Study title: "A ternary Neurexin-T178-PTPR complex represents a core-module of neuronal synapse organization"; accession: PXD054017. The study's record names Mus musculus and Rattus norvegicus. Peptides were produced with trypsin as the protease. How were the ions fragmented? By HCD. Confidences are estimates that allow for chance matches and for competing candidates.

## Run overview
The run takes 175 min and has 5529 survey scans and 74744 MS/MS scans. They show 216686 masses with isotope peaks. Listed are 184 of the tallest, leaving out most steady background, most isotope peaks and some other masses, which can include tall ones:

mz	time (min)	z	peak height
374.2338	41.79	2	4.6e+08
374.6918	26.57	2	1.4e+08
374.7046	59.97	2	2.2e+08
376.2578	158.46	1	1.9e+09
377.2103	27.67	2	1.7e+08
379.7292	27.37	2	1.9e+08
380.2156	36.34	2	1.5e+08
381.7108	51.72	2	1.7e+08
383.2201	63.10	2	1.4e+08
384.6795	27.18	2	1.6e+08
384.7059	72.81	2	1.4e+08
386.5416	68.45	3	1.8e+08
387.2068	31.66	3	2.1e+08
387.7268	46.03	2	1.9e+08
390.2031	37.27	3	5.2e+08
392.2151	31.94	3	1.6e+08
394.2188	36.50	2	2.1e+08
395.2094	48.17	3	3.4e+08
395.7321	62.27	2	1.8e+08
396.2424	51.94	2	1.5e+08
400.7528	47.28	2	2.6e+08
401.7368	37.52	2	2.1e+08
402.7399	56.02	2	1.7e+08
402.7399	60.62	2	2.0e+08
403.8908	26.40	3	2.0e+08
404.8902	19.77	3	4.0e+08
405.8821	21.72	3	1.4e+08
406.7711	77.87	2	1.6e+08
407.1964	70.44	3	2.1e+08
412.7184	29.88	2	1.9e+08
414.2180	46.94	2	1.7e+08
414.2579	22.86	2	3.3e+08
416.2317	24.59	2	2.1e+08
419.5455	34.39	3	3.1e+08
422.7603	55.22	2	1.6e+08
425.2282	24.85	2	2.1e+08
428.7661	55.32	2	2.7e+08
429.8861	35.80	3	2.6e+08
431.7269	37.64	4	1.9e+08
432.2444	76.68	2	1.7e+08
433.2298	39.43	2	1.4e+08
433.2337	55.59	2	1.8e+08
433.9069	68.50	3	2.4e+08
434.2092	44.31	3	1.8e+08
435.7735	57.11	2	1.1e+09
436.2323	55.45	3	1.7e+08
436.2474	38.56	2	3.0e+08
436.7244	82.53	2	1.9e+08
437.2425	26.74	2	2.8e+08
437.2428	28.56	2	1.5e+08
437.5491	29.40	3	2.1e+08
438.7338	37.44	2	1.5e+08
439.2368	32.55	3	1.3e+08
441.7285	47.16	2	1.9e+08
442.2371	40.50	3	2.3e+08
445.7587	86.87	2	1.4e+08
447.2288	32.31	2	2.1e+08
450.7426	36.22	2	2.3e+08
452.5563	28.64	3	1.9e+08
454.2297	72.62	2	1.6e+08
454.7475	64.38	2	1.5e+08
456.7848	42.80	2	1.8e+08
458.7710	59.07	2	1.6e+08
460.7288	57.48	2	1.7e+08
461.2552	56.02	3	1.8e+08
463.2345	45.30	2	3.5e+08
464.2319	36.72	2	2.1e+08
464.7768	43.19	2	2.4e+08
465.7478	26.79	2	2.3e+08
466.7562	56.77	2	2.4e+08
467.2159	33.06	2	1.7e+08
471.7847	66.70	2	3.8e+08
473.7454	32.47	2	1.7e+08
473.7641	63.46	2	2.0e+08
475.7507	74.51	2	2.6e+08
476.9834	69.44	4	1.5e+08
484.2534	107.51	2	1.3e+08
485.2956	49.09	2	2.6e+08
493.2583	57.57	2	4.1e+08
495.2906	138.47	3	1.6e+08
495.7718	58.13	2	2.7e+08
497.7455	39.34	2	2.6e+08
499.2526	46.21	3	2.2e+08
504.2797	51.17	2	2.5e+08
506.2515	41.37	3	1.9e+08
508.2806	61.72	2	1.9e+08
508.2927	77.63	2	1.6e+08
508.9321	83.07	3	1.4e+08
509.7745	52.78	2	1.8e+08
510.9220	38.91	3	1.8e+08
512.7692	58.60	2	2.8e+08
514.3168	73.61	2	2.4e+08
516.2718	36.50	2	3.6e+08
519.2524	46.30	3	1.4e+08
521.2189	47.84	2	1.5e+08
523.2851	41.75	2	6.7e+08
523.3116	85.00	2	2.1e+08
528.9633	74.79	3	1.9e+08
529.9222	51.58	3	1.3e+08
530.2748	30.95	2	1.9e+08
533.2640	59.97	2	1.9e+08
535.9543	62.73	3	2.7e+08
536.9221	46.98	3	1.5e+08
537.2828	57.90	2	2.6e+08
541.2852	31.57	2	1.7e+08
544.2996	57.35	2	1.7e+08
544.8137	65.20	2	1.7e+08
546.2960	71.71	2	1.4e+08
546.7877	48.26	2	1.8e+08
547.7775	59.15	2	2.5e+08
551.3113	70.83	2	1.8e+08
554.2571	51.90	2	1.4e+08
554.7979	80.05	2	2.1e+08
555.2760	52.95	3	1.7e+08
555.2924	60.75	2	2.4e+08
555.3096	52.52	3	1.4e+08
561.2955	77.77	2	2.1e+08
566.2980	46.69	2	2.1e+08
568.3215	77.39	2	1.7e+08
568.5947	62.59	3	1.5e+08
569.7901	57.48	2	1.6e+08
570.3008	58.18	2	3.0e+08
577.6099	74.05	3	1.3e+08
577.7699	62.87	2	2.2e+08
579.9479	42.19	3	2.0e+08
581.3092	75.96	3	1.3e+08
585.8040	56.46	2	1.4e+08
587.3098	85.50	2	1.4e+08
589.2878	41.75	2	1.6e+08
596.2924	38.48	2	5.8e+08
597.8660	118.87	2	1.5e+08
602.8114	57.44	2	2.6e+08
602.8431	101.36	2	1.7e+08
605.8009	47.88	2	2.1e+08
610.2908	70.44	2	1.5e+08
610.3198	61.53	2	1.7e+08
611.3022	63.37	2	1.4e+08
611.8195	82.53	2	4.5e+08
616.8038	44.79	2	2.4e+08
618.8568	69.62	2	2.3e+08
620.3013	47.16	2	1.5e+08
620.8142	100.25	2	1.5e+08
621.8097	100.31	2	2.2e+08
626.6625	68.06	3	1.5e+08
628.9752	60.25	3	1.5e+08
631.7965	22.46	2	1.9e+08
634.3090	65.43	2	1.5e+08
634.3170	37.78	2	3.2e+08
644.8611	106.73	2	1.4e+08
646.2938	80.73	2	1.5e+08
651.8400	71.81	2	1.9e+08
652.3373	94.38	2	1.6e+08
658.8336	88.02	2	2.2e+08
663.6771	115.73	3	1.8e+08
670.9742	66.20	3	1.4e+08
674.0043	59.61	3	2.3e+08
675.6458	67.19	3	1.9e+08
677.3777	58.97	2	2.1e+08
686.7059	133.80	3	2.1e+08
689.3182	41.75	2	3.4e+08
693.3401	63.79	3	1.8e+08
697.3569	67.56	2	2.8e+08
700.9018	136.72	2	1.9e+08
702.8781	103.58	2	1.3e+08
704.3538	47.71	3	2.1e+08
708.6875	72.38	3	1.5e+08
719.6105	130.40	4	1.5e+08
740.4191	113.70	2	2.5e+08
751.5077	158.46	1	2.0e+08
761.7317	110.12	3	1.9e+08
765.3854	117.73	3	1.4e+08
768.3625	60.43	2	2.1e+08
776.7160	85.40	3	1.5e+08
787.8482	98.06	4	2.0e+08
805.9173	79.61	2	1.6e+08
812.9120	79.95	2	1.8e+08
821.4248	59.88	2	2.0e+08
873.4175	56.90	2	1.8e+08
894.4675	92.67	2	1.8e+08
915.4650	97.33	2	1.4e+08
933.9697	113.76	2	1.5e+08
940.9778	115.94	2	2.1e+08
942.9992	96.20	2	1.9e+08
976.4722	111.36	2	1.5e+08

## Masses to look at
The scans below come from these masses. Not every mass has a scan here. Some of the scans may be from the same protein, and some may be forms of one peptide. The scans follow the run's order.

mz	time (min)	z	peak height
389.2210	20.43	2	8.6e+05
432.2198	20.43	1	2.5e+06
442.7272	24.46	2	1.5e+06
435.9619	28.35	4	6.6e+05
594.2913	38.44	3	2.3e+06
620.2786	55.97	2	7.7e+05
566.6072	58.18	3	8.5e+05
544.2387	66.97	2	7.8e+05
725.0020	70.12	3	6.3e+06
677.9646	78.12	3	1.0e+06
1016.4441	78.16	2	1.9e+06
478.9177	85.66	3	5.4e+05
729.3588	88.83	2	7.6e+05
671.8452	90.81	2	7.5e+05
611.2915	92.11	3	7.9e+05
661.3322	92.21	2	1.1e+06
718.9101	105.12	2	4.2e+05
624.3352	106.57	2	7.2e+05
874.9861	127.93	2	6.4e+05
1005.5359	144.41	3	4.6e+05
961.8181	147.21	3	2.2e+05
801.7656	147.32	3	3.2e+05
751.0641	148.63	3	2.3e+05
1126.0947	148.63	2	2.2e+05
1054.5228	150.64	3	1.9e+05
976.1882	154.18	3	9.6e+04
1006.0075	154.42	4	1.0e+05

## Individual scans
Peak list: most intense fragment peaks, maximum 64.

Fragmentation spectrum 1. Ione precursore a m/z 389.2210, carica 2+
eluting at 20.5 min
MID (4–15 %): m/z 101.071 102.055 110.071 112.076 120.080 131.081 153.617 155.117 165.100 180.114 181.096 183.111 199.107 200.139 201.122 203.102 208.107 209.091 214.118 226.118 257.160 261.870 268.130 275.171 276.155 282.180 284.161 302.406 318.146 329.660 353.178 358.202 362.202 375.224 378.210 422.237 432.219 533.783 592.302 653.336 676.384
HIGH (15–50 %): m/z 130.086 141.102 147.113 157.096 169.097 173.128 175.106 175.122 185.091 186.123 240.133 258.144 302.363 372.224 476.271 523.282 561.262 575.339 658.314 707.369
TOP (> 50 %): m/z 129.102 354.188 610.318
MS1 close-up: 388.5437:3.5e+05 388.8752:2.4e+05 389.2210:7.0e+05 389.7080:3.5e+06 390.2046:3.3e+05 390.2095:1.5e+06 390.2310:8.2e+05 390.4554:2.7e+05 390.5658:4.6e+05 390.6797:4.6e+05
Fragment ions:
y1 +K	147.113
y2 +E	276.155
y3 +V	375.224
y4 +T	476.271
y5 +V	575.339
y6 +T	676.384
b2 +TT	203.102
y1-H2O	129.102
y1-NH3	130.086
y2-H2O	258.144
b2-H2O	185.091
b3-H2O	284.161
a2	175.106
Imm-E	102.055
What it could be: {"TTVTVEK": 0.99}
From: a variant or close relative of C2 domain-containing protein 5 (C2cd5, Q7TPS5)

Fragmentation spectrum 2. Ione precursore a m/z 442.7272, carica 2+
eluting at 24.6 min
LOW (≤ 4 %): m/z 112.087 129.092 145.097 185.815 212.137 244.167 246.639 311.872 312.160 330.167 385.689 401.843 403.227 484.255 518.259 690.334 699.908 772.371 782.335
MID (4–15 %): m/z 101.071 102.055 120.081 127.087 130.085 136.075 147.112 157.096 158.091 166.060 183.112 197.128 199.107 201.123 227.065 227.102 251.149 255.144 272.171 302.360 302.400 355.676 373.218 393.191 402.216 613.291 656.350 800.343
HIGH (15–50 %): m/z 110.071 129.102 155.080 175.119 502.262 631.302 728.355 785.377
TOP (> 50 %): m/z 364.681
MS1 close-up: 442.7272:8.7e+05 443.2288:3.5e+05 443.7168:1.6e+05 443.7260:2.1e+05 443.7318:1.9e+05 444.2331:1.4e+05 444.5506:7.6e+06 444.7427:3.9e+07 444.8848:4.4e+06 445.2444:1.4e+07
Fragment ions:
y1 +R	175.119
y2 +P	272.171
y3 +T	373.218
y4 +E	502.262
y5 +E	631.302
y6 +P	728.355
y6²⁺	364.681
y7 +G	785.377
y7²⁺	393.191
b2 +VG	157.096
y1-NH3	158.091
y2-NH3	255.144
y4-H2O	484.255
y6-H2O²⁺	355.676
a2	129.102
int(GP-CO)	127.087
int(GP)	155.080
int(TP)	199.107
int(PE)	227.102
Imm-E	102.055
Imm-R-NH3	112.087
What it could be: {"VGPEETPR": 0.99}
From: Glutamate receptor ionotropic, kainate 5 (Grik5, Q61626)

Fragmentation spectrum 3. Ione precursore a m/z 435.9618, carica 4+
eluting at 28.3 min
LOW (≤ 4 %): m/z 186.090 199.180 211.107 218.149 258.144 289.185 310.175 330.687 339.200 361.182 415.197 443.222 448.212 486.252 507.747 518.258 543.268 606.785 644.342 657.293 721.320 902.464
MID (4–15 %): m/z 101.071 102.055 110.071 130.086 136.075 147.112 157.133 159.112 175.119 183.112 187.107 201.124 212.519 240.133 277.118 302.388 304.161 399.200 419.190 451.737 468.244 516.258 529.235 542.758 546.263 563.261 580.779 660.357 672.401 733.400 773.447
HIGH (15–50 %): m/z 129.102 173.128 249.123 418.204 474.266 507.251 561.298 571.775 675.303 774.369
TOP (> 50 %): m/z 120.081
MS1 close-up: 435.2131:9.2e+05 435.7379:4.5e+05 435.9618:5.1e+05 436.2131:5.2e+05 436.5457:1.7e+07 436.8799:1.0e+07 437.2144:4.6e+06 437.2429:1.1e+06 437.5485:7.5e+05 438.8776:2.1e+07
Fragment ions:
y1 +R	175.119
y4 +KNG	474.266
y6 +AD	660.357
y6²⁺	330.687
y7²⁺ +H	399.200
y9²⁺ +TD	507.251
y10²⁺ +A	542.758
y12²⁺ +GA	606.785
y14²⁺ +DN	721.320
b2 +SL	201.124
y8-NH3²⁺	448.212
b2-H2O	183.112
a2	173.128
int(DKNG)	415.197
Imm-H	110.071
y9²⁺ M+1	507.747
y10²⁺ M+1	543.268
What it could be: {"SLVDNGAATDHADKNGR": 0.99}
From: Protein TANC2 (Tanc2, A2A690)

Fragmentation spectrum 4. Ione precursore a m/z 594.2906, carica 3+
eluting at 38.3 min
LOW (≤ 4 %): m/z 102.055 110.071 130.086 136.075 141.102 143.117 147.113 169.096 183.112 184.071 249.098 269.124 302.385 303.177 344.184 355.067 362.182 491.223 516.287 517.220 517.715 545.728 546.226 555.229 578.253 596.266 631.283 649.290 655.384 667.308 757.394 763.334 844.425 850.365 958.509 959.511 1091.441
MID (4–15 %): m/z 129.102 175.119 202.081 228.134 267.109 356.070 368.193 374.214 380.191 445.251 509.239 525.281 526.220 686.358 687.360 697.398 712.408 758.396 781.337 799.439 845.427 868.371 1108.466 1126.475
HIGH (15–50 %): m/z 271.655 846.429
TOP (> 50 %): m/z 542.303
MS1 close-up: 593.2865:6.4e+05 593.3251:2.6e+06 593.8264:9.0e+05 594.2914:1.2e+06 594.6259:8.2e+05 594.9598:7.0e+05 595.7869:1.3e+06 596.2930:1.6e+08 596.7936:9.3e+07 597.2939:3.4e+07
Fragment ions:
y1 +R	175.119
y2 +Q	303.177
y3 +A	374.214
y4 +A	445.251
y5 +P	542.303
y5²⁺	271.655
y6 +I	655.384
y7 +G	712.408
y8 +S	799.439
b2 +EH	267.109
b3 +L	380.191
b4 +E	509.239
b5 +S	596.266
b6 +A	667.308
b8 +NS	868.371
b11 +NSG	1126.475
y5-NH3	525.281
b2-H2O	249.098
b3-H2O	362.182
b4-H2O	491.223
b5-H2O	578.253
b6-H2O	649.290
b7-H2O	763.334
b8-H2O	850.365
b10-H2O²⁺	526.220
b11-H2O	1108.466
b11-NH3²⁺	555.229
a1	102.055
int(PA-CO)	141.102
int(PA)	169.096
int(NS-H2O)	184.071
int(NS)	202.081
int(PAAQ)	368.193
Imm-H	110.071
What it could be: {"EHLESANSNSGIPAAQR": 0.99}
From: C2 domain-containing protein 5 (C2cd5, Q7TPS5)
Apparently also in the isolation window: AGVISAPQSQAR, charge 2, m/z 592.82; its peaks: b3 228.134, y6 686.358, y7 757.394, y8 844.425

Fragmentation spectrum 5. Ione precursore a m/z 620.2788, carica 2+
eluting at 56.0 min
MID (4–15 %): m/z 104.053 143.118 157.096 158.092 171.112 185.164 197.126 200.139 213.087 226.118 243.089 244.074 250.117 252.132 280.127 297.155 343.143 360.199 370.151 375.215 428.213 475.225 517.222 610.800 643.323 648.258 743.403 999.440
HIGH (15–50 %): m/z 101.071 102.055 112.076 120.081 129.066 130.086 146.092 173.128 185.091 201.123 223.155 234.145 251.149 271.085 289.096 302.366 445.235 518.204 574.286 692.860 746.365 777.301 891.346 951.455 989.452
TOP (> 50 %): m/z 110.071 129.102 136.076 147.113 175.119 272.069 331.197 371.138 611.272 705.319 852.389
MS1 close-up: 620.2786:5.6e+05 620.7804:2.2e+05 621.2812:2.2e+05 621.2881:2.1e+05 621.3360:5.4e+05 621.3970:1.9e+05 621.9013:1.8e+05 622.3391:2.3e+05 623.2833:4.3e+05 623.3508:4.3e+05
Fragment ions:
y1 +K	147.113
y2 +S	234.145
y3 +P	331.197
y4 +N	445.235
y5 +E	574.286
y6 +M	705.319
y7 +F	852.389
y8 +V	951.455
b2 +QC(+57.02)	289.096
y1-H2O	129.102
y1-NH3	130.086
y4-NH3	428.213
b2-H2O	271.085
b2-NH3	272.069
b3-H2O	370.151
b3-NH3	371.138
b4-H2O	517.222
b4-NH3	518.204
b5-H2O	648.258
b6-H2O	777.301
b7-H2O	891.346
a1	101.071
parent-H2O²⁺	611.272
int(PS-CO)	157.096
int(PS)	185.091
Imm-E	102.055
Imm-M	104.053
Imm-F	120.081
What it could be: {"QC(+57.02)VFMENPSK": 0.99}
From: C2 domain-containing protein 5 (C2cd5, Q7TPS5)

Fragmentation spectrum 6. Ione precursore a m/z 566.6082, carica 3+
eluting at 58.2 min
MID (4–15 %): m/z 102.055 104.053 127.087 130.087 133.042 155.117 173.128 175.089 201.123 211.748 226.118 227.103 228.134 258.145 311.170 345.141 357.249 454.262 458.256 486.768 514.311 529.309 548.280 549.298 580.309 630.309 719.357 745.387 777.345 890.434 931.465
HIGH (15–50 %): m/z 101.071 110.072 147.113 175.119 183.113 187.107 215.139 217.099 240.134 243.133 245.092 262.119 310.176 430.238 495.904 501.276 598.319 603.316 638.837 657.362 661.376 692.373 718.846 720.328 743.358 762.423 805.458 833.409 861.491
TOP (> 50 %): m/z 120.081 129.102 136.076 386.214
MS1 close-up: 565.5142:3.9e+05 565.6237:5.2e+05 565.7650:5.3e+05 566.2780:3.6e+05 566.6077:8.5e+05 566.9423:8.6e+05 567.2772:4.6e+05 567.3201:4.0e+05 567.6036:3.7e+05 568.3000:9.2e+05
Fragment ions:
y1 +R	175.119
y4 +PGG	386.214
y5 +K	514.311
y6 +F	661.376
y7 +T	762.423
y8 +V	861.491
y11²⁺ +SEQ	603.316
y12²⁺ +A	638.837
y13²⁺ +C(+57.02)	718.846
b2 +FN	262.119
y9-NH3²⁺	486.768
b2-NH3	245.092
int(SEQ)	345.141
int(FKPG)	430.238
Imm-Q	101.071
Imm-E	102.055
Imm-F	120.081
Imm-C(cam)	133.042
y13²⁺ M+1	719.357
What it could be: {"FNC(+57.02)ASEQVTFKPGGR": 0.99}
From: non-specific serine/threonine protein kinase (Wnk1, A0A8I5ZQI2, Rattus norvegicus)

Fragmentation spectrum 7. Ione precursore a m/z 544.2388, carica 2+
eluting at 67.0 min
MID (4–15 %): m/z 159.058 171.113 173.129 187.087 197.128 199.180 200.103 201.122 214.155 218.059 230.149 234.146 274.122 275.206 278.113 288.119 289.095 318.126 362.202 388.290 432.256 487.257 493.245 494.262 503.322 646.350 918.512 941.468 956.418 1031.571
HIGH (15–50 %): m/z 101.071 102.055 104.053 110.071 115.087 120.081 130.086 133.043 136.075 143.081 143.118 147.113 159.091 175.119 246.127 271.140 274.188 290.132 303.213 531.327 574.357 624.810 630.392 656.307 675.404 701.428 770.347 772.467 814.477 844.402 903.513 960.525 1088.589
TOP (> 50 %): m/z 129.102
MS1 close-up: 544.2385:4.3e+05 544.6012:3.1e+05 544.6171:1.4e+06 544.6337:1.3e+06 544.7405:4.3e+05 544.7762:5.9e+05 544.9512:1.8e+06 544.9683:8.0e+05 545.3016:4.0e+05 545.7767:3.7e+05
Fragment ions:
y1 +K	147.113
y2 +S	234.146
y3 +Q	362.202
y4 +M	493.245
y5 +Y	656.307
y6 +N	770.347
y7 +W	956.418
b2 +MW	318.126
y1-H2O	129.102
y1-NH3	130.086
a2	290.132
Imm-Q	101.071
Imm-M	104.053
Imm-Y	136.075
Imm-W	159.091
What it could be: {"MWNYMQSK": 0.99}
From: Glutamate receptor ionotropic, kainate 5 (Grik5, Q61626)

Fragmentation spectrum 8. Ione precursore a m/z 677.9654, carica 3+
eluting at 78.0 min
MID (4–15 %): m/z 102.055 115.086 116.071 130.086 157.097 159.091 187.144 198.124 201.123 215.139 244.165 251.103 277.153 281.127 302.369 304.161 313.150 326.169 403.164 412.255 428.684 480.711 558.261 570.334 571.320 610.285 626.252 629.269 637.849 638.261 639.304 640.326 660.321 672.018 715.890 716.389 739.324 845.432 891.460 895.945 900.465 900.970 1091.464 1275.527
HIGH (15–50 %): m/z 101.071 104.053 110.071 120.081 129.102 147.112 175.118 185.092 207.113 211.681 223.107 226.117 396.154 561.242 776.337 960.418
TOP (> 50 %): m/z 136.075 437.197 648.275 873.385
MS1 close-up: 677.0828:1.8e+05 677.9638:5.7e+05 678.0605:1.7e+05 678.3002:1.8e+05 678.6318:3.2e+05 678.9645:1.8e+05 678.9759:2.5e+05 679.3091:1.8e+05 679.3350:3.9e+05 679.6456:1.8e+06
Fragment ions:
y1 +R	175.118
y2 +E	304.161
y4 +PC(+57.02)	561.242
y4²⁺	281.127
y5 +S	648.275
y6 +Q	776.337
y7 +P	873.385
y7²⁺	437.197
y8 +S	960.418
y8²⁺	480.711
y9 +M	1091.464
y11 +PS	1275.527
b2 +YS	251.103
y7-NH3²⁺	428.684
y11-H2O²⁺	629.269
b3-H2O	396.154
b5-H2O	610.285
b6-H2O	739.324
a2	223.107
int(PS-CO)	157.097
int(PS)	185.092
int(LT-CO)	187.144
int(PQ-CO)	198.124
int(LT)	215.139
int(PQ)	226.117
int(YL)	277.153
int(SPQ)	313.150
int(PSMS)	403.164
Imm-Q	101.071
Imm-E	102.055
Imm-M	104.053
Imm-Y	136.075
What it could be: {"YSYLTEPSMSPQSPC(+57.02)ER": 0.99}
From: Ankyrin-3 (Ank3, G5E8K5)

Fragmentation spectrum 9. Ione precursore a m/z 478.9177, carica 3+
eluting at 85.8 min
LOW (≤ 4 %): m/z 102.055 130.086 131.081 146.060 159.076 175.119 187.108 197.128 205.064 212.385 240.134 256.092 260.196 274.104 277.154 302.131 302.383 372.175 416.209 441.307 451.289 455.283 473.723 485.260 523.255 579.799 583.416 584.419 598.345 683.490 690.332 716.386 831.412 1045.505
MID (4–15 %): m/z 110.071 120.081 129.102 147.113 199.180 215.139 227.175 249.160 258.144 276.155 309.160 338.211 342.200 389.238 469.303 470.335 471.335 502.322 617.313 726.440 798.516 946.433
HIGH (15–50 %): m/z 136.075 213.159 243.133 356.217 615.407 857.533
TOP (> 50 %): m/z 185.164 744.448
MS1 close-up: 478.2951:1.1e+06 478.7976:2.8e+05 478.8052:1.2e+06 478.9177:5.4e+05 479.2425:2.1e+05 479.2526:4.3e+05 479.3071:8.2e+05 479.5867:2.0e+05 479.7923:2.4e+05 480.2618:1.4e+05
Fragment ions:
y1 +R	175.119
y5	617.313
y5²⁺	309.160
y6 +V	716.386
y7 +D	831.412
y7²⁺	416.209
y8 +D	946.433
y8²⁺	473.723
y9 +V	1045.505
y9²⁺	523.255
y10²⁺ +L	579.799
b2 +YI	277.154
a2	249.160
Imm-H	110.071
Imm-F	120.081
Imm-Y	136.075
What it could be: {"YILVDDVHGTFR": 0.99}
From: Protocadherin Fat 2 (Fat2, Q5F226)
Apparently also in the isolation window: VIEILIEK, charge 2, m/z 478.81; its peaks: y1 147.113, b2 213.159, y2 276.155, b3 342.200, y3 389.238, b4 455.283, y4 502.322, y5 615.407, y6 744.448, y7 857.533

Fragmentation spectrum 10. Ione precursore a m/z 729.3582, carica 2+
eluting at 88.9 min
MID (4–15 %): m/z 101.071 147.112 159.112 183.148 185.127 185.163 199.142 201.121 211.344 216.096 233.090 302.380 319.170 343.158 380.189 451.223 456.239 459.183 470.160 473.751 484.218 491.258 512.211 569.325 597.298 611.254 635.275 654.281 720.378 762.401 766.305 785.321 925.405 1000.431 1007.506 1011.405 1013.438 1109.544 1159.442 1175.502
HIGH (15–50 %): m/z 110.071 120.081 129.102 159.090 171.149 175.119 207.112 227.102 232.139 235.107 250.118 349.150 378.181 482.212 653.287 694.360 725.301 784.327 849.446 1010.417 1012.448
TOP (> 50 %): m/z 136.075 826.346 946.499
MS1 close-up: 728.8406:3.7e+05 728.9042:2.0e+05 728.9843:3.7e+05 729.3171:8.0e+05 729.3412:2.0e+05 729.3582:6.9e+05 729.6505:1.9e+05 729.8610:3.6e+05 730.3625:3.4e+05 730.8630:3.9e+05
Fragment ions:
y1 +K	147.112
y3 +C(+57.02)A	378.181
y4 +I	491.258
y7 +ASL	762.401
y8 +S	849.446
y9 +P	946.499
y9²⁺	473.751
y10 +Y	1109.544
b2 +SF	235.107
b3 +N	349.150
b4 +Y	512.211
y1-H2O	129.102
y2-NH3	201.121
a2	207.112
a4	484.218
int(PSAS)	343.158
int(PSASL)	456.239
int(PSASLI)	569.325
Imm-F	120.081
Imm-Y	136.075
What it could be: {"SFNYPSASLIC(+57.02)AK": 0.99}
From: Glutamate receptor ionotropic, kainate 5 (Grik5, Q61626)

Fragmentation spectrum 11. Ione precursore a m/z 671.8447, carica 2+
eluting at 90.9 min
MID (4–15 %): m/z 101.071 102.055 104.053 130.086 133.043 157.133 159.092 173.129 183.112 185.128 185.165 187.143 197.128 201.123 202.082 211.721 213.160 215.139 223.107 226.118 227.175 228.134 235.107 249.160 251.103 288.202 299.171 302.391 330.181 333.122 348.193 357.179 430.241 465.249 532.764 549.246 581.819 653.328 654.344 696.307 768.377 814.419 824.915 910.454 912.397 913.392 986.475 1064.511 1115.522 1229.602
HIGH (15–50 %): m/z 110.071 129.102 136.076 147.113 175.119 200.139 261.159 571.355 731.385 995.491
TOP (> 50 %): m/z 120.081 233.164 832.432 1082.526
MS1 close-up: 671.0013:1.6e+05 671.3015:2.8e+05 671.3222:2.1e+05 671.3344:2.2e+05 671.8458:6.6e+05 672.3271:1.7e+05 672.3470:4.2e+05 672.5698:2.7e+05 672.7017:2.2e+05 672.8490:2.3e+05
Fragment ions:
y1 +R	175.119
y2 +L	288.202
y5 +PSV	571.355
y6 +C(+57.02)	731.385
y7 +T	832.432
y8 +Y	995.491
y9 +S	1082.526
y10 +F	1229.602
b2 +LF	261.159
b3 +S	348.193
y7-H2O	814.419
y9-H2O	1064.511
y9-H2O²⁺	532.764
b3-H2O	330.181
a2	233.164
int(VL-CO)	185.165
int(VL)	213.160
int(SY-CO)	223.107
int(FS)	235.107
int(SY)	251.103
Imm-F	120.081
Imm-C(cam)	133.043
Imm-Y	136.076
What it could be: {"LFSYTC(+57.02)PSVLR": 0.99}
From: Ephrin type-B receptor 6 (Ephb6, O08644)

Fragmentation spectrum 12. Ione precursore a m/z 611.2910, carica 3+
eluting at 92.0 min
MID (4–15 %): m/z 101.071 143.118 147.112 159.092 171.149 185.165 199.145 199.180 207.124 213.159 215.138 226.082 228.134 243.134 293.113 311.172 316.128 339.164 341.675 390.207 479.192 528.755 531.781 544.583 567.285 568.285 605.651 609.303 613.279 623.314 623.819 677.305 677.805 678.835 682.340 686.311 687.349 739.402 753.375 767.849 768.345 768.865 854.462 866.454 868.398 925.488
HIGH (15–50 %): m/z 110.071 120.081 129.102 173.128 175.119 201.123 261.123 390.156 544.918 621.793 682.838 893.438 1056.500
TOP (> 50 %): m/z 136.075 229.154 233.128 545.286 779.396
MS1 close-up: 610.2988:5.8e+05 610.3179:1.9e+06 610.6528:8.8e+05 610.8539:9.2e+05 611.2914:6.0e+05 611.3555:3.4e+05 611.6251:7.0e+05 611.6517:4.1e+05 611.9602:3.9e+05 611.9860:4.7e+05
Fragment ions:
y1 +R	175.119
y4 +PC(+57.02)L	545.286
y5 +H	682.340
y5²⁺	341.675
y6 +P	779.396
y7 +N	893.438
y8 +Y	1056.500
y8²⁺	528.755
y9²⁺ +W	621.793
y10²⁺ +E	686.311
y11²⁺ +Y	767.849
y12³⁺ +P	544.583
b2 +LS	201.123
y9-NH3²⁺	613.279
y10-H2O²⁺	677.305
y10-NH3²⁺	677.805
a2	173.128
int(PY-CO)	233.128
int(PY)	261.123
int(YE)	293.113
int(EW)	316.128
int(YEW)	479.192
Imm-H	110.071
Imm-Y	136.075
Imm-W	159.092
y12³⁺ M+1	544.918
y11²⁺ M+1	768.345
What it could be: {"LSPYEWYNPHPC(+57.02)LR": 0.99}
From: Glutamate receptor ionotropic, kainate 5 (Grik5, Q61626)

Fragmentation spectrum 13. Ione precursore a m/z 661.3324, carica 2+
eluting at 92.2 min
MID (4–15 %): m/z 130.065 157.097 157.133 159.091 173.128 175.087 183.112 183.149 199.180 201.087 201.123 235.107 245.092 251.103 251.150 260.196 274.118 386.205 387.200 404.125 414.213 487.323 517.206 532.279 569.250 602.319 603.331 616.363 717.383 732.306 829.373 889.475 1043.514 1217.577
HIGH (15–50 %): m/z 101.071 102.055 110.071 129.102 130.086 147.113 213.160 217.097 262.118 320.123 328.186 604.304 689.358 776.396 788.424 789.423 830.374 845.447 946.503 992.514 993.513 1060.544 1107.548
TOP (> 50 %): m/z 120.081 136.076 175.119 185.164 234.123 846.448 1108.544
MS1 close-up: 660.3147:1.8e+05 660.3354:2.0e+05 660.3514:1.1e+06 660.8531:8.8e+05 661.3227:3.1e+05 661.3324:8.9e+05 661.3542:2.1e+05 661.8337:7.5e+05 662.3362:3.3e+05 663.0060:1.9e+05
Fragment ions:
y1 +K	147.113
y2 +L	260.196
y4 +NL	487.323
y5 +E	616.363
y6 +C(+57.02)	776.396
y7 +L	889.475
y8 +G	946.503
y9 +N	1060.544
y10²⁺ +F	604.304
b2 +NF	262.118
y1-H2O	129.102
y1-NH3	130.086
y9-NH3	1043.514
b2-NH3	245.092
a2	234.123
int(C(+57.02)EN)	404.125
int(LC(+57.02)EN)	517.206
Imm-E	102.055
Imm-F	120.081
What it could be: {"NFNGLC(+57.02)ENLLK": 0.99}
From: C2 domain-containing protein 5 (C2cd5, Q7TPS5)
Apparently also in the isolation window: LVDFGVSAQLDR, charge 2, m/z 660.35; its peaks: y1 175.119, b2 213.160, b3 328.186, b5 532.279, y5 602.319, y6 689.358, y7 788.424, b8 789.423, y8 845.447, y9 992.514, y10 1107.548

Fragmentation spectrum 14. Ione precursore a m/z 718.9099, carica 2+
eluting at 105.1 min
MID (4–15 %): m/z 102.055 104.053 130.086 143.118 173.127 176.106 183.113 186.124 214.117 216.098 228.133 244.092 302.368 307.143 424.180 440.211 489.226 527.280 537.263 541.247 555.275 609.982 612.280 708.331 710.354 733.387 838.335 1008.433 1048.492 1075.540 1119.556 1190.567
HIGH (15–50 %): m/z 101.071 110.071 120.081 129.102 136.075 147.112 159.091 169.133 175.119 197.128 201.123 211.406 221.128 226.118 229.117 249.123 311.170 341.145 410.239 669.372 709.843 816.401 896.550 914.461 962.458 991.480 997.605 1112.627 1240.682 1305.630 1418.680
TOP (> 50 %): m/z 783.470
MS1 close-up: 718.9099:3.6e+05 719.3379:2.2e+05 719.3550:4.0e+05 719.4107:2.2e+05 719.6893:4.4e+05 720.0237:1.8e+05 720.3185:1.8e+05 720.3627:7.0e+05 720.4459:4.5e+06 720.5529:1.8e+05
Fragment ions:
y1 +R	175.119
y7	783.470
y8 +L	896.550
y9 +T	997.605
y10 +D	1112.627
y11 +Q	1240.682
y12²⁺ +P	669.372
b2 +VP	197.128
b4 +QD	440.211
b7-H2O	733.387
a2	169.133
int(PQD)	341.145
int(PQDTL)	555.275
Imm-Q	101.071
Imm-E	102.055
What it could be: {"VPQDTLPGVELLR": 0.99}
From: Protocadherin Fat 2 (Fat2, Q5F226)
Apparently also in the isolation window: EVVPVNVLDAQEEMKEVAR, charge 3, m/z 719.04; its peaks: b2 229.117, y8 991.480, y9 1119.556, y10 1190.567, y12 1418.680

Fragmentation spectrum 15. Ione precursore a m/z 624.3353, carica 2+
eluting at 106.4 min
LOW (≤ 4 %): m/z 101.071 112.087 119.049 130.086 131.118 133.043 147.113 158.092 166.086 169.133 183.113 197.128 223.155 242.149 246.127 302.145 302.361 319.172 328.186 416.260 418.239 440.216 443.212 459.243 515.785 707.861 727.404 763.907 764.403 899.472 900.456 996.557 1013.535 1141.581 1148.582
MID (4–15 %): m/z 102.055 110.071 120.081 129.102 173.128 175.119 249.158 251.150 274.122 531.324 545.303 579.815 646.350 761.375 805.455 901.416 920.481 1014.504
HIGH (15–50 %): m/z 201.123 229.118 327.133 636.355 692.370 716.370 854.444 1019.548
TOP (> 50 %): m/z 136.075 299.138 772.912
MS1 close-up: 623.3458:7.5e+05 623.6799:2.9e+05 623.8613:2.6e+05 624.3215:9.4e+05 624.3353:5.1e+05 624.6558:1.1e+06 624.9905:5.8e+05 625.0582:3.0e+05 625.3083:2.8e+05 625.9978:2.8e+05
Fragment ions:
y1 +R	175.119
y3 +LQ	416.260
y4 +E	545.303
y5 +F	692.370
y6 +I	805.455
y7 +D	920.481
y8 +V	1019.548
y9 +E	1148.582
b2 +VE	229.118
b3 +V	328.186
b4 +D	443.212
y1-NH3	158.092
a2	201.123
Imm-Q	101.071
Imm-E	102.055
Imm-R-NH3	112.087
Imm-F	120.081
What it could be: {"VEVDIFELQR": 0.99}
From: Glutamate receptor ionotropic, kainate 5 (Grik5, Q61626)

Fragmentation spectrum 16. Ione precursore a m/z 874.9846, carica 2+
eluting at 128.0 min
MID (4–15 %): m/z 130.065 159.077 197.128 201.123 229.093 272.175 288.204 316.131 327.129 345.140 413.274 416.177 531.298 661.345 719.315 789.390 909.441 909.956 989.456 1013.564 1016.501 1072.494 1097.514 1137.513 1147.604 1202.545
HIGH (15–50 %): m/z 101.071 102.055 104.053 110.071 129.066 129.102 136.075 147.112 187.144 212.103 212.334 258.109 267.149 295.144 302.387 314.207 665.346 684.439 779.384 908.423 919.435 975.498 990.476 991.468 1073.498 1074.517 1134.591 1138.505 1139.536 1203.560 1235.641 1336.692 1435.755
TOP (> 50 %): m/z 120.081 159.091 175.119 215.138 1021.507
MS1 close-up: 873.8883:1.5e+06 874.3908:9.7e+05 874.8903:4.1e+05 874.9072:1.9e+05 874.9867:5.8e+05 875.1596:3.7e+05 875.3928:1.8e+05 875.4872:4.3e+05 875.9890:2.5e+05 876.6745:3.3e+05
Fragment ions:
y1 +R	175.119
y5	665.346
y6 +N	779.384
y7 +E	908.423
y8 +L	1021.507
y9 +I	1134.591
y10 +T	1235.641
y11 +T	1336.692
y12 +V	1435.755
b2 +TL	215.138
b3 +V	314.207
b4 +V	413.274
b2-H2O	197.128
a2	187.144
Imm-E	102.055
Imm-M	104.053
Imm-Y	136.075
y7 M+1	909.441
What it could be: {"TLVVTTILENPYVMR": 0.99}
From: Glutamate receptor ionotropic, kainate 5 (Grik5, Q61626)

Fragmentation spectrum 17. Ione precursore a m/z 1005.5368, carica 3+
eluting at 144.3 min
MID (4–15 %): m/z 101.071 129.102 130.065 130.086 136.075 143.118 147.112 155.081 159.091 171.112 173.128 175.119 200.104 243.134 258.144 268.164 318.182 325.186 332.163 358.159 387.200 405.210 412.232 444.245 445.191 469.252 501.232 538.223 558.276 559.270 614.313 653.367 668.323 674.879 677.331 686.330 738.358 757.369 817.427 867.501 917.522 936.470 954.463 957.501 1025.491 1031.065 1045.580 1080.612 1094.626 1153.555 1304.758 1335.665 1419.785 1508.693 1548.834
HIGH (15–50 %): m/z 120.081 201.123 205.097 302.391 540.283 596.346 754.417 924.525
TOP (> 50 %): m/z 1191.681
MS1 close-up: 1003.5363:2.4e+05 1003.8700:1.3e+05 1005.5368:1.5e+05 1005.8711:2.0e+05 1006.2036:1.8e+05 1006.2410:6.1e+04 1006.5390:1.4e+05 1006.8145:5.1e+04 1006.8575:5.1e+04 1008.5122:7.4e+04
Fragment ions:
y1 +K	147.112
y3 +HQ	412.232
y4 +G	469.252
y5 +A	540.283
y6 +L	653.367
y7 +T	754.417
y8 +I	867.501
y9 +G	924.525
y11 +GL	1094.626
y12 +P	1191.681
y12²⁺	596.346
y13 +L	1304.758
y14 +D	1419.785
y15 +E	1548.834
y20²⁺	1031.065
y21²⁺ +V	1080.612
b2 +FG	205.097
b3 +L	318.182
b4 +S	405.210
b9	954.463
b10 +A	1025.491
b11 +Q	1153.555
y1-H2O	129.102
y1-NH3	130.086
y2-NH3	258.144
b4-H2O	387.200
b13-H2O	1335.665
int(GL-CO)	143.118
int(PG)	155.081
int(GL)	171.112
int(LS-CO)	173.128
int(AQ)	200.104
int(LS)	201.123
int(LE)	243.134
int(LPG)	268.164
int(PGLG)	325.186
int(LED)	358.159
int(SLED)	445.191
Imm-Q	101.071
Imm-F	120.081
What it could be: {"FGLSTFSDVAQLSLEDLPGLGITLAGHQK": 0.99}
From: Ephrin type-B receptor 6 (Ephb6, O08644)

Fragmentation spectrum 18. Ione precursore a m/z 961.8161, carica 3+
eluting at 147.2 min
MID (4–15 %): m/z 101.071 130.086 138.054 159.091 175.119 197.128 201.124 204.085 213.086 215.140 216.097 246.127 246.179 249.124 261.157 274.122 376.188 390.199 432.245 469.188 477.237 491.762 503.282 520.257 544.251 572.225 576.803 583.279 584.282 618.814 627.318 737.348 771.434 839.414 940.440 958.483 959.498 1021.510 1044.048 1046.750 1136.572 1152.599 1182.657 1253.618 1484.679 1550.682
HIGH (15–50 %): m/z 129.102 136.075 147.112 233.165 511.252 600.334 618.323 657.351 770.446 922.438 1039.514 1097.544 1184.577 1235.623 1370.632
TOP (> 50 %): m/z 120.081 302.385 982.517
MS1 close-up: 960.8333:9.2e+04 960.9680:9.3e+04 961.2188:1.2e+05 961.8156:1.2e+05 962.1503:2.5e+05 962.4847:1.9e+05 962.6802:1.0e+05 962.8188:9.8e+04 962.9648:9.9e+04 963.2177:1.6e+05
Fragment ions:
y1 +K	147.112
y2 +V	246.179
y4 +GE	432.245
y5 +A	503.282
y6 +P	600.334
y7 +G	657.351
y8 +L	770.446
y10 +PD	982.517
y10²⁺	491.762
y11 +D	1097.544
y12 +S	1184.577
y14 +DA	1370.632
b2 +VP	197.128
b9	940.440
b10 +V	1039.514
b11 +L	1152.599
y1-H2O	129.102
y1-NH3	130.086
y12-NH3²⁺	584.282
b9-H2O	922.438
b10-H2O	1021.510
b12-H2O	1235.623
int(TV)	201.124
int(DP)	213.086
int(LT)	215.140
int(FL-CO)	233.165
int(TF)	249.124
int(FL)	261.157
int(FLD)	376.188
int(TFLD)	477.237
Imm-F	120.081
What it could be: {"VPEDMPLGTVLTFLDASDPDLGPAGEVK": 0.99}
From: Protocadherin Fat 2 (Fat2, Q5F226)

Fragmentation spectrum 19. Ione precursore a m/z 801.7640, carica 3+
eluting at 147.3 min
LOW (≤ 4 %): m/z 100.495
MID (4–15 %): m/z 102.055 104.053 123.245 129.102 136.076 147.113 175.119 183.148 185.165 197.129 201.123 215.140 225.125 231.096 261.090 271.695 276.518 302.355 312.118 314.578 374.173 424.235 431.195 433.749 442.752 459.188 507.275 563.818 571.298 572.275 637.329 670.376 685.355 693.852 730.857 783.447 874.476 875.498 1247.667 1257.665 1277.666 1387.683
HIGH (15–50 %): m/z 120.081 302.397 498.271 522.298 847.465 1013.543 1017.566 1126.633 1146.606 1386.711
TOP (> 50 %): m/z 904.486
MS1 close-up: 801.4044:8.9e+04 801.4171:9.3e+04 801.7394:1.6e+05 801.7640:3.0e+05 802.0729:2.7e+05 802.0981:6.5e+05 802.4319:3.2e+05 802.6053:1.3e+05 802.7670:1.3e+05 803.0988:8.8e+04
Fragment ions:
y1 +R	175.119
y4 +SFL	522.298
y5 +D	637.329
y7 +PL	847.465
y7²⁺	424.235
y8 +G	904.486
y9 +L	1017.566
y10 +E	1146.606
y11 +M	1277.666
b5	571.298
b6 +V	670.376
b7 +L	783.447
b8²⁺ +T	442.752
b9 +E	1013.543
b9²⁺	507.275
b10 +L	1126.633
b10²⁺	563.818
b11 +M	1257.665
b12 +E	1386.711
b12²⁺	693.852
b8-H2O²⁺	433.749
b9-H2O²⁺	498.271
b12-NH3²⁺	685.355
int(PV)	197.129
int(LT)	215.140
int(TE)	231.096
int(ME)	261.090
int(ELM)	374.173
int(MELG)	431.195
Imm-E	102.055
Imm-M	104.053
Imm-F	120.081
What it could be: {"SRPVMVLTELMELGPLDSFLR": 0.99}
From: Ephrin type-B receptor 6 (Ephb6, O08644)

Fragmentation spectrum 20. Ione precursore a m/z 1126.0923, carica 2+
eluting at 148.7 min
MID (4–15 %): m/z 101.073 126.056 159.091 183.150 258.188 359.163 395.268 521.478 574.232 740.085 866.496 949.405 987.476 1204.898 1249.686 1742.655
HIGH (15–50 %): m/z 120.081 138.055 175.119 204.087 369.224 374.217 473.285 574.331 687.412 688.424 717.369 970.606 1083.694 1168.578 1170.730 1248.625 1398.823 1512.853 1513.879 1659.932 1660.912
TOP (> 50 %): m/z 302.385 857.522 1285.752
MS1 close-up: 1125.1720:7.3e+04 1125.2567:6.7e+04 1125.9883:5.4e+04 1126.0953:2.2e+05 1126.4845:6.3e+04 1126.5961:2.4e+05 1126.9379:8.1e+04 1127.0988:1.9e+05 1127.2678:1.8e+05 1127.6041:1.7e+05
Fragment ions:
y1 +R	175.119
y3 +AQ	374.217
y4 +V	473.285
y5 +T	574.331
y6 +I	687.412
y8 +GI	857.522
y9 +L	970.606
y10 +L	1083.694
y11 +S	1170.730
y12 +D	1285.752
y13 +I	1398.823
y14 +N	1512.853
y15 +F	1659.932
b6-H2O	574.232
b9-NH3	949.405
Imm-Q	101.073
Imm-F	120.081
y6 M+1	688.424
y14 M+1	1513.879
y15 M+1	1660.912
What it could be: {"GNSEGFFNIDSLLGIITVAQR": 0.99}
From: Protocadherin Fat 2 (Fat2, Q5F226)

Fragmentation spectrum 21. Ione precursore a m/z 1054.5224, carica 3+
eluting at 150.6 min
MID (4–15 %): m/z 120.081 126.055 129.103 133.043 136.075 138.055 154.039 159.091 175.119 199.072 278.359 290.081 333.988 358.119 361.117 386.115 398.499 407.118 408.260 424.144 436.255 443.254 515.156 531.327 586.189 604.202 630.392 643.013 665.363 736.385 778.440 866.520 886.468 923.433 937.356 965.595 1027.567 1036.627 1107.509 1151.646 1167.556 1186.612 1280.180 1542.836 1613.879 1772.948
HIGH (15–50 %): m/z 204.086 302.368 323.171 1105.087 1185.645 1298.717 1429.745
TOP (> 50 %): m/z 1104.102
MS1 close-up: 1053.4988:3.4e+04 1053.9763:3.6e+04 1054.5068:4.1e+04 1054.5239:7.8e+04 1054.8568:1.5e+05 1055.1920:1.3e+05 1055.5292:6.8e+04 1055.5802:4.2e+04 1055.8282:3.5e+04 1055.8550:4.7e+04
Fragment ions:
y1 +R	175.119
y5	531.327
y6 +V	630.392
y8 +HV	866.520
y9 +V	965.595
y10 +A	1036.627
y11 +D	1151.646
y12 +F	1298.717
y13 +M	1429.745
y14 +L	1542.836
y15 +A	1613.879
y17²⁺ +SA	886.468
y22²⁺	1104.102
y23²⁺ +Y	1185.645
b5	604.202
b3-H2O	386.115
b4-H2O	515.156
b5-H2O	586.189
int(C(+57.02)E)	290.081
int(PGPA)	323.171
int(C(+57.02)EA)	361.117
int(PGPAL)	436.255
Imm-F	120.081
Imm-C(cam)	133.043
Imm-Y	136.075
What it could be: {"ENC(+57.02)EASTYPGPALSAALMFDAVHVVVSAVR": 0.99}
From: Glutamate receptor ionotropic, kainate 5 (Grik5, Q61626)

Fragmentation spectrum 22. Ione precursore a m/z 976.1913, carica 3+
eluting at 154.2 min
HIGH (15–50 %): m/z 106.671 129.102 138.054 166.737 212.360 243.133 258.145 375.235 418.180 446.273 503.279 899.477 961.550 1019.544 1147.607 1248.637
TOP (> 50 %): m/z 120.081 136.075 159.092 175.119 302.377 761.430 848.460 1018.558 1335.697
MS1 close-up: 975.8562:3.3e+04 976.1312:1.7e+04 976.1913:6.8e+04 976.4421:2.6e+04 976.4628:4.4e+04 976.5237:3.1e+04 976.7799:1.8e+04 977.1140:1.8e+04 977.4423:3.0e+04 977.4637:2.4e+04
Fragment ions:
y1 +R	175.119
y3 +SL	375.235
y4 +A	446.273
y7 +MAL	761.430
y8 +S	848.460
y9 +L	961.550
y10 +G	1018.558
y11 +E	1147.607
y12 +T	1248.637
y13 +S	1335.697
a2	129.102
int(GLS)	258.145
Imm-Y	136.075
Imm-W	159.092
y10 M+1	1019.544
What it could be: {"VGVSSSILQGLWISYSTEGLSMALASLR isolated at M+1": 0.90}
From: Protein TANC2 (Tanc2, A2A690)

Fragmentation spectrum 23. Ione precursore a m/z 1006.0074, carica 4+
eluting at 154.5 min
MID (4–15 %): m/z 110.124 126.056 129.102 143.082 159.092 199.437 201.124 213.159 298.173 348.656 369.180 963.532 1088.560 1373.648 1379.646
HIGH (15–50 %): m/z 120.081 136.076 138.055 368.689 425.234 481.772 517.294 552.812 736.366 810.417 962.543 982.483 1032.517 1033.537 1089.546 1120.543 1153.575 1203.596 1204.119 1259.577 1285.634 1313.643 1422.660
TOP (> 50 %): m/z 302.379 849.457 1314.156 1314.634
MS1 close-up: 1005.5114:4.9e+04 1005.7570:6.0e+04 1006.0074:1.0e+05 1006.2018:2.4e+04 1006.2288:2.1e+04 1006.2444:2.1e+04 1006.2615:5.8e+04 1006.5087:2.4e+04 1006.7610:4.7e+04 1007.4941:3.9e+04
Fragment ions:
y10	1259.577
y16²⁺	982.483
y18²⁺ +IV	1088.560
y20²⁺ +TE	1203.596
y22²⁺ +GY	1313.643
y24²⁺ +SM	1422.660
b7	736.366
b7²⁺	368.689
b8 +L	849.457
b8²⁺	425.234
b9 +I	962.543
b9²⁺	481.772
b10²⁺ +A	517.294
b11²⁺ +A	552.812
b22²⁺	1153.575
int(AA)	143.082
int(IV)	213.159
Imm-Y	136.076
b9 M+1	963.532
y22²⁺ M+1	1314.156
What it could be: {"SHAIQQALIAAASMGYTEIVSYLLDLPEKDEEEVER isolated at M+2": 0.90}
From: Protein TANC2 (Tanc2, A2A690)

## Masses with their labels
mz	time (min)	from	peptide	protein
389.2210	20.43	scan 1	TTVTVEK	a variant or close relative of C2cd5
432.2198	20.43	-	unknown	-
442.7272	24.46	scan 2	VGPEETPR	Grik5
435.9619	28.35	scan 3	SLVDNGAATDHADKNGR	Tanc2
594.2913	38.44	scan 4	EHLESANSNSGIPAAQR	C2cd5
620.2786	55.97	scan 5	QC(+57.02)VFMENPSK	C2cd5
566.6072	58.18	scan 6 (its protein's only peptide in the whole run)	FNC(+57.02)ASEQVTFKPGGR	Wnk1 (rests on one peptide)
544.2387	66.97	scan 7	MWNYMQSK	Grik5
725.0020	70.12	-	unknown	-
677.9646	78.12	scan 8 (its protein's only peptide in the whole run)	YSYLTEPSMSPQSPC(+57.02)ER	Ank3 (rests on one peptide)
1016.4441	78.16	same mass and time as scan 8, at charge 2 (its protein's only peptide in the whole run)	YSYLTEPSMSPQSPC(+57.02)ER	Ank3 (rests on one peptide)
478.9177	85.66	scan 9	YILVDDVHGTFR	Fat2
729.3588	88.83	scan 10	SFNYPSASLIC(+57.02)AK	Grik5
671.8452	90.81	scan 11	LFSYTC(+57.02)PSVLR	Ephb6
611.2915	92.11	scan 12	LSPYEWYNPHPC(+57.02)LR	Grik5
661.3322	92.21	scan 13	NFNGLC(+57.02)ENLLK	C2cd5
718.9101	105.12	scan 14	VPQDTLPGVELLR	Fat2
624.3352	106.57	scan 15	VEVDIFELQR	Grik5
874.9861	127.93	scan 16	TLVVTTILENPYVMR	Grik5
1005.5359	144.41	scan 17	FGLSTFSDVAQLSLEDLPGLGITLAGHQK	Ephb6
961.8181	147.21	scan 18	VPEDMPLGTVLTFLDASDPDLGPAGEVK	Fat2
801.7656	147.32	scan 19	SRPVMVLTELMELGPLDSFLR	Ephb6
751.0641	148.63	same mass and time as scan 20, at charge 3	GNSEGFFNIDSLLGIITVAQR	Fat2
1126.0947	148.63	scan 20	GNSEGFFNIDSLLGIITVAQR	Fat2
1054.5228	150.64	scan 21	ENC(+57.02)EASTYPGPALSAALMFDAVHVVVSAVR	Grik5
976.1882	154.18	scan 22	VGVSSSILQGLWISYSTEGLSMALASLR isolated at M+1	Tanc2
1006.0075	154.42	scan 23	SHAIQQALIAAASMGYTEIVSYLLDLPEKDEEEVER isolated at M+2	Tanc2

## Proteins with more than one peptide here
- Scans 1, 4, 5 and 13: 4 peptides of C2 domain-containing protein 5 (C2cd5, Q7TPS5) or of its close relatives.
- Scans 2, 7, 10, 12, 15, 16 and 21: 7 peptides of Glutamate receptor ionotropic, kainate 5 (Grik5, Q61626). These scans cover residues 63-72, 120-127, 155-167, 290-319, 416-430, 567-580 and 689-696 of its 979 residues.
- Scans 3, 22 and 23: 3 peptides of Protein TANC2 (Tanc2, A2A690). These scans cover residues 829-856, 988-1023 and 1151-1167 of its 1994 residues.
- Scans 9, 14, 18 and 20: 4 peptides of Protocadherin Fat 2 (Fat2, Q5F226). These scans cover residues 934-973, 1457-1469 and 1597-1617 of its 4351 residues.
- Scans 11, 17 and 19: 3 peptides of Ephrin type-B receptor 6 (Ephb6, O08644). These scans cover residues 222-232, 734-754 and 965-993 of its 1014 residues.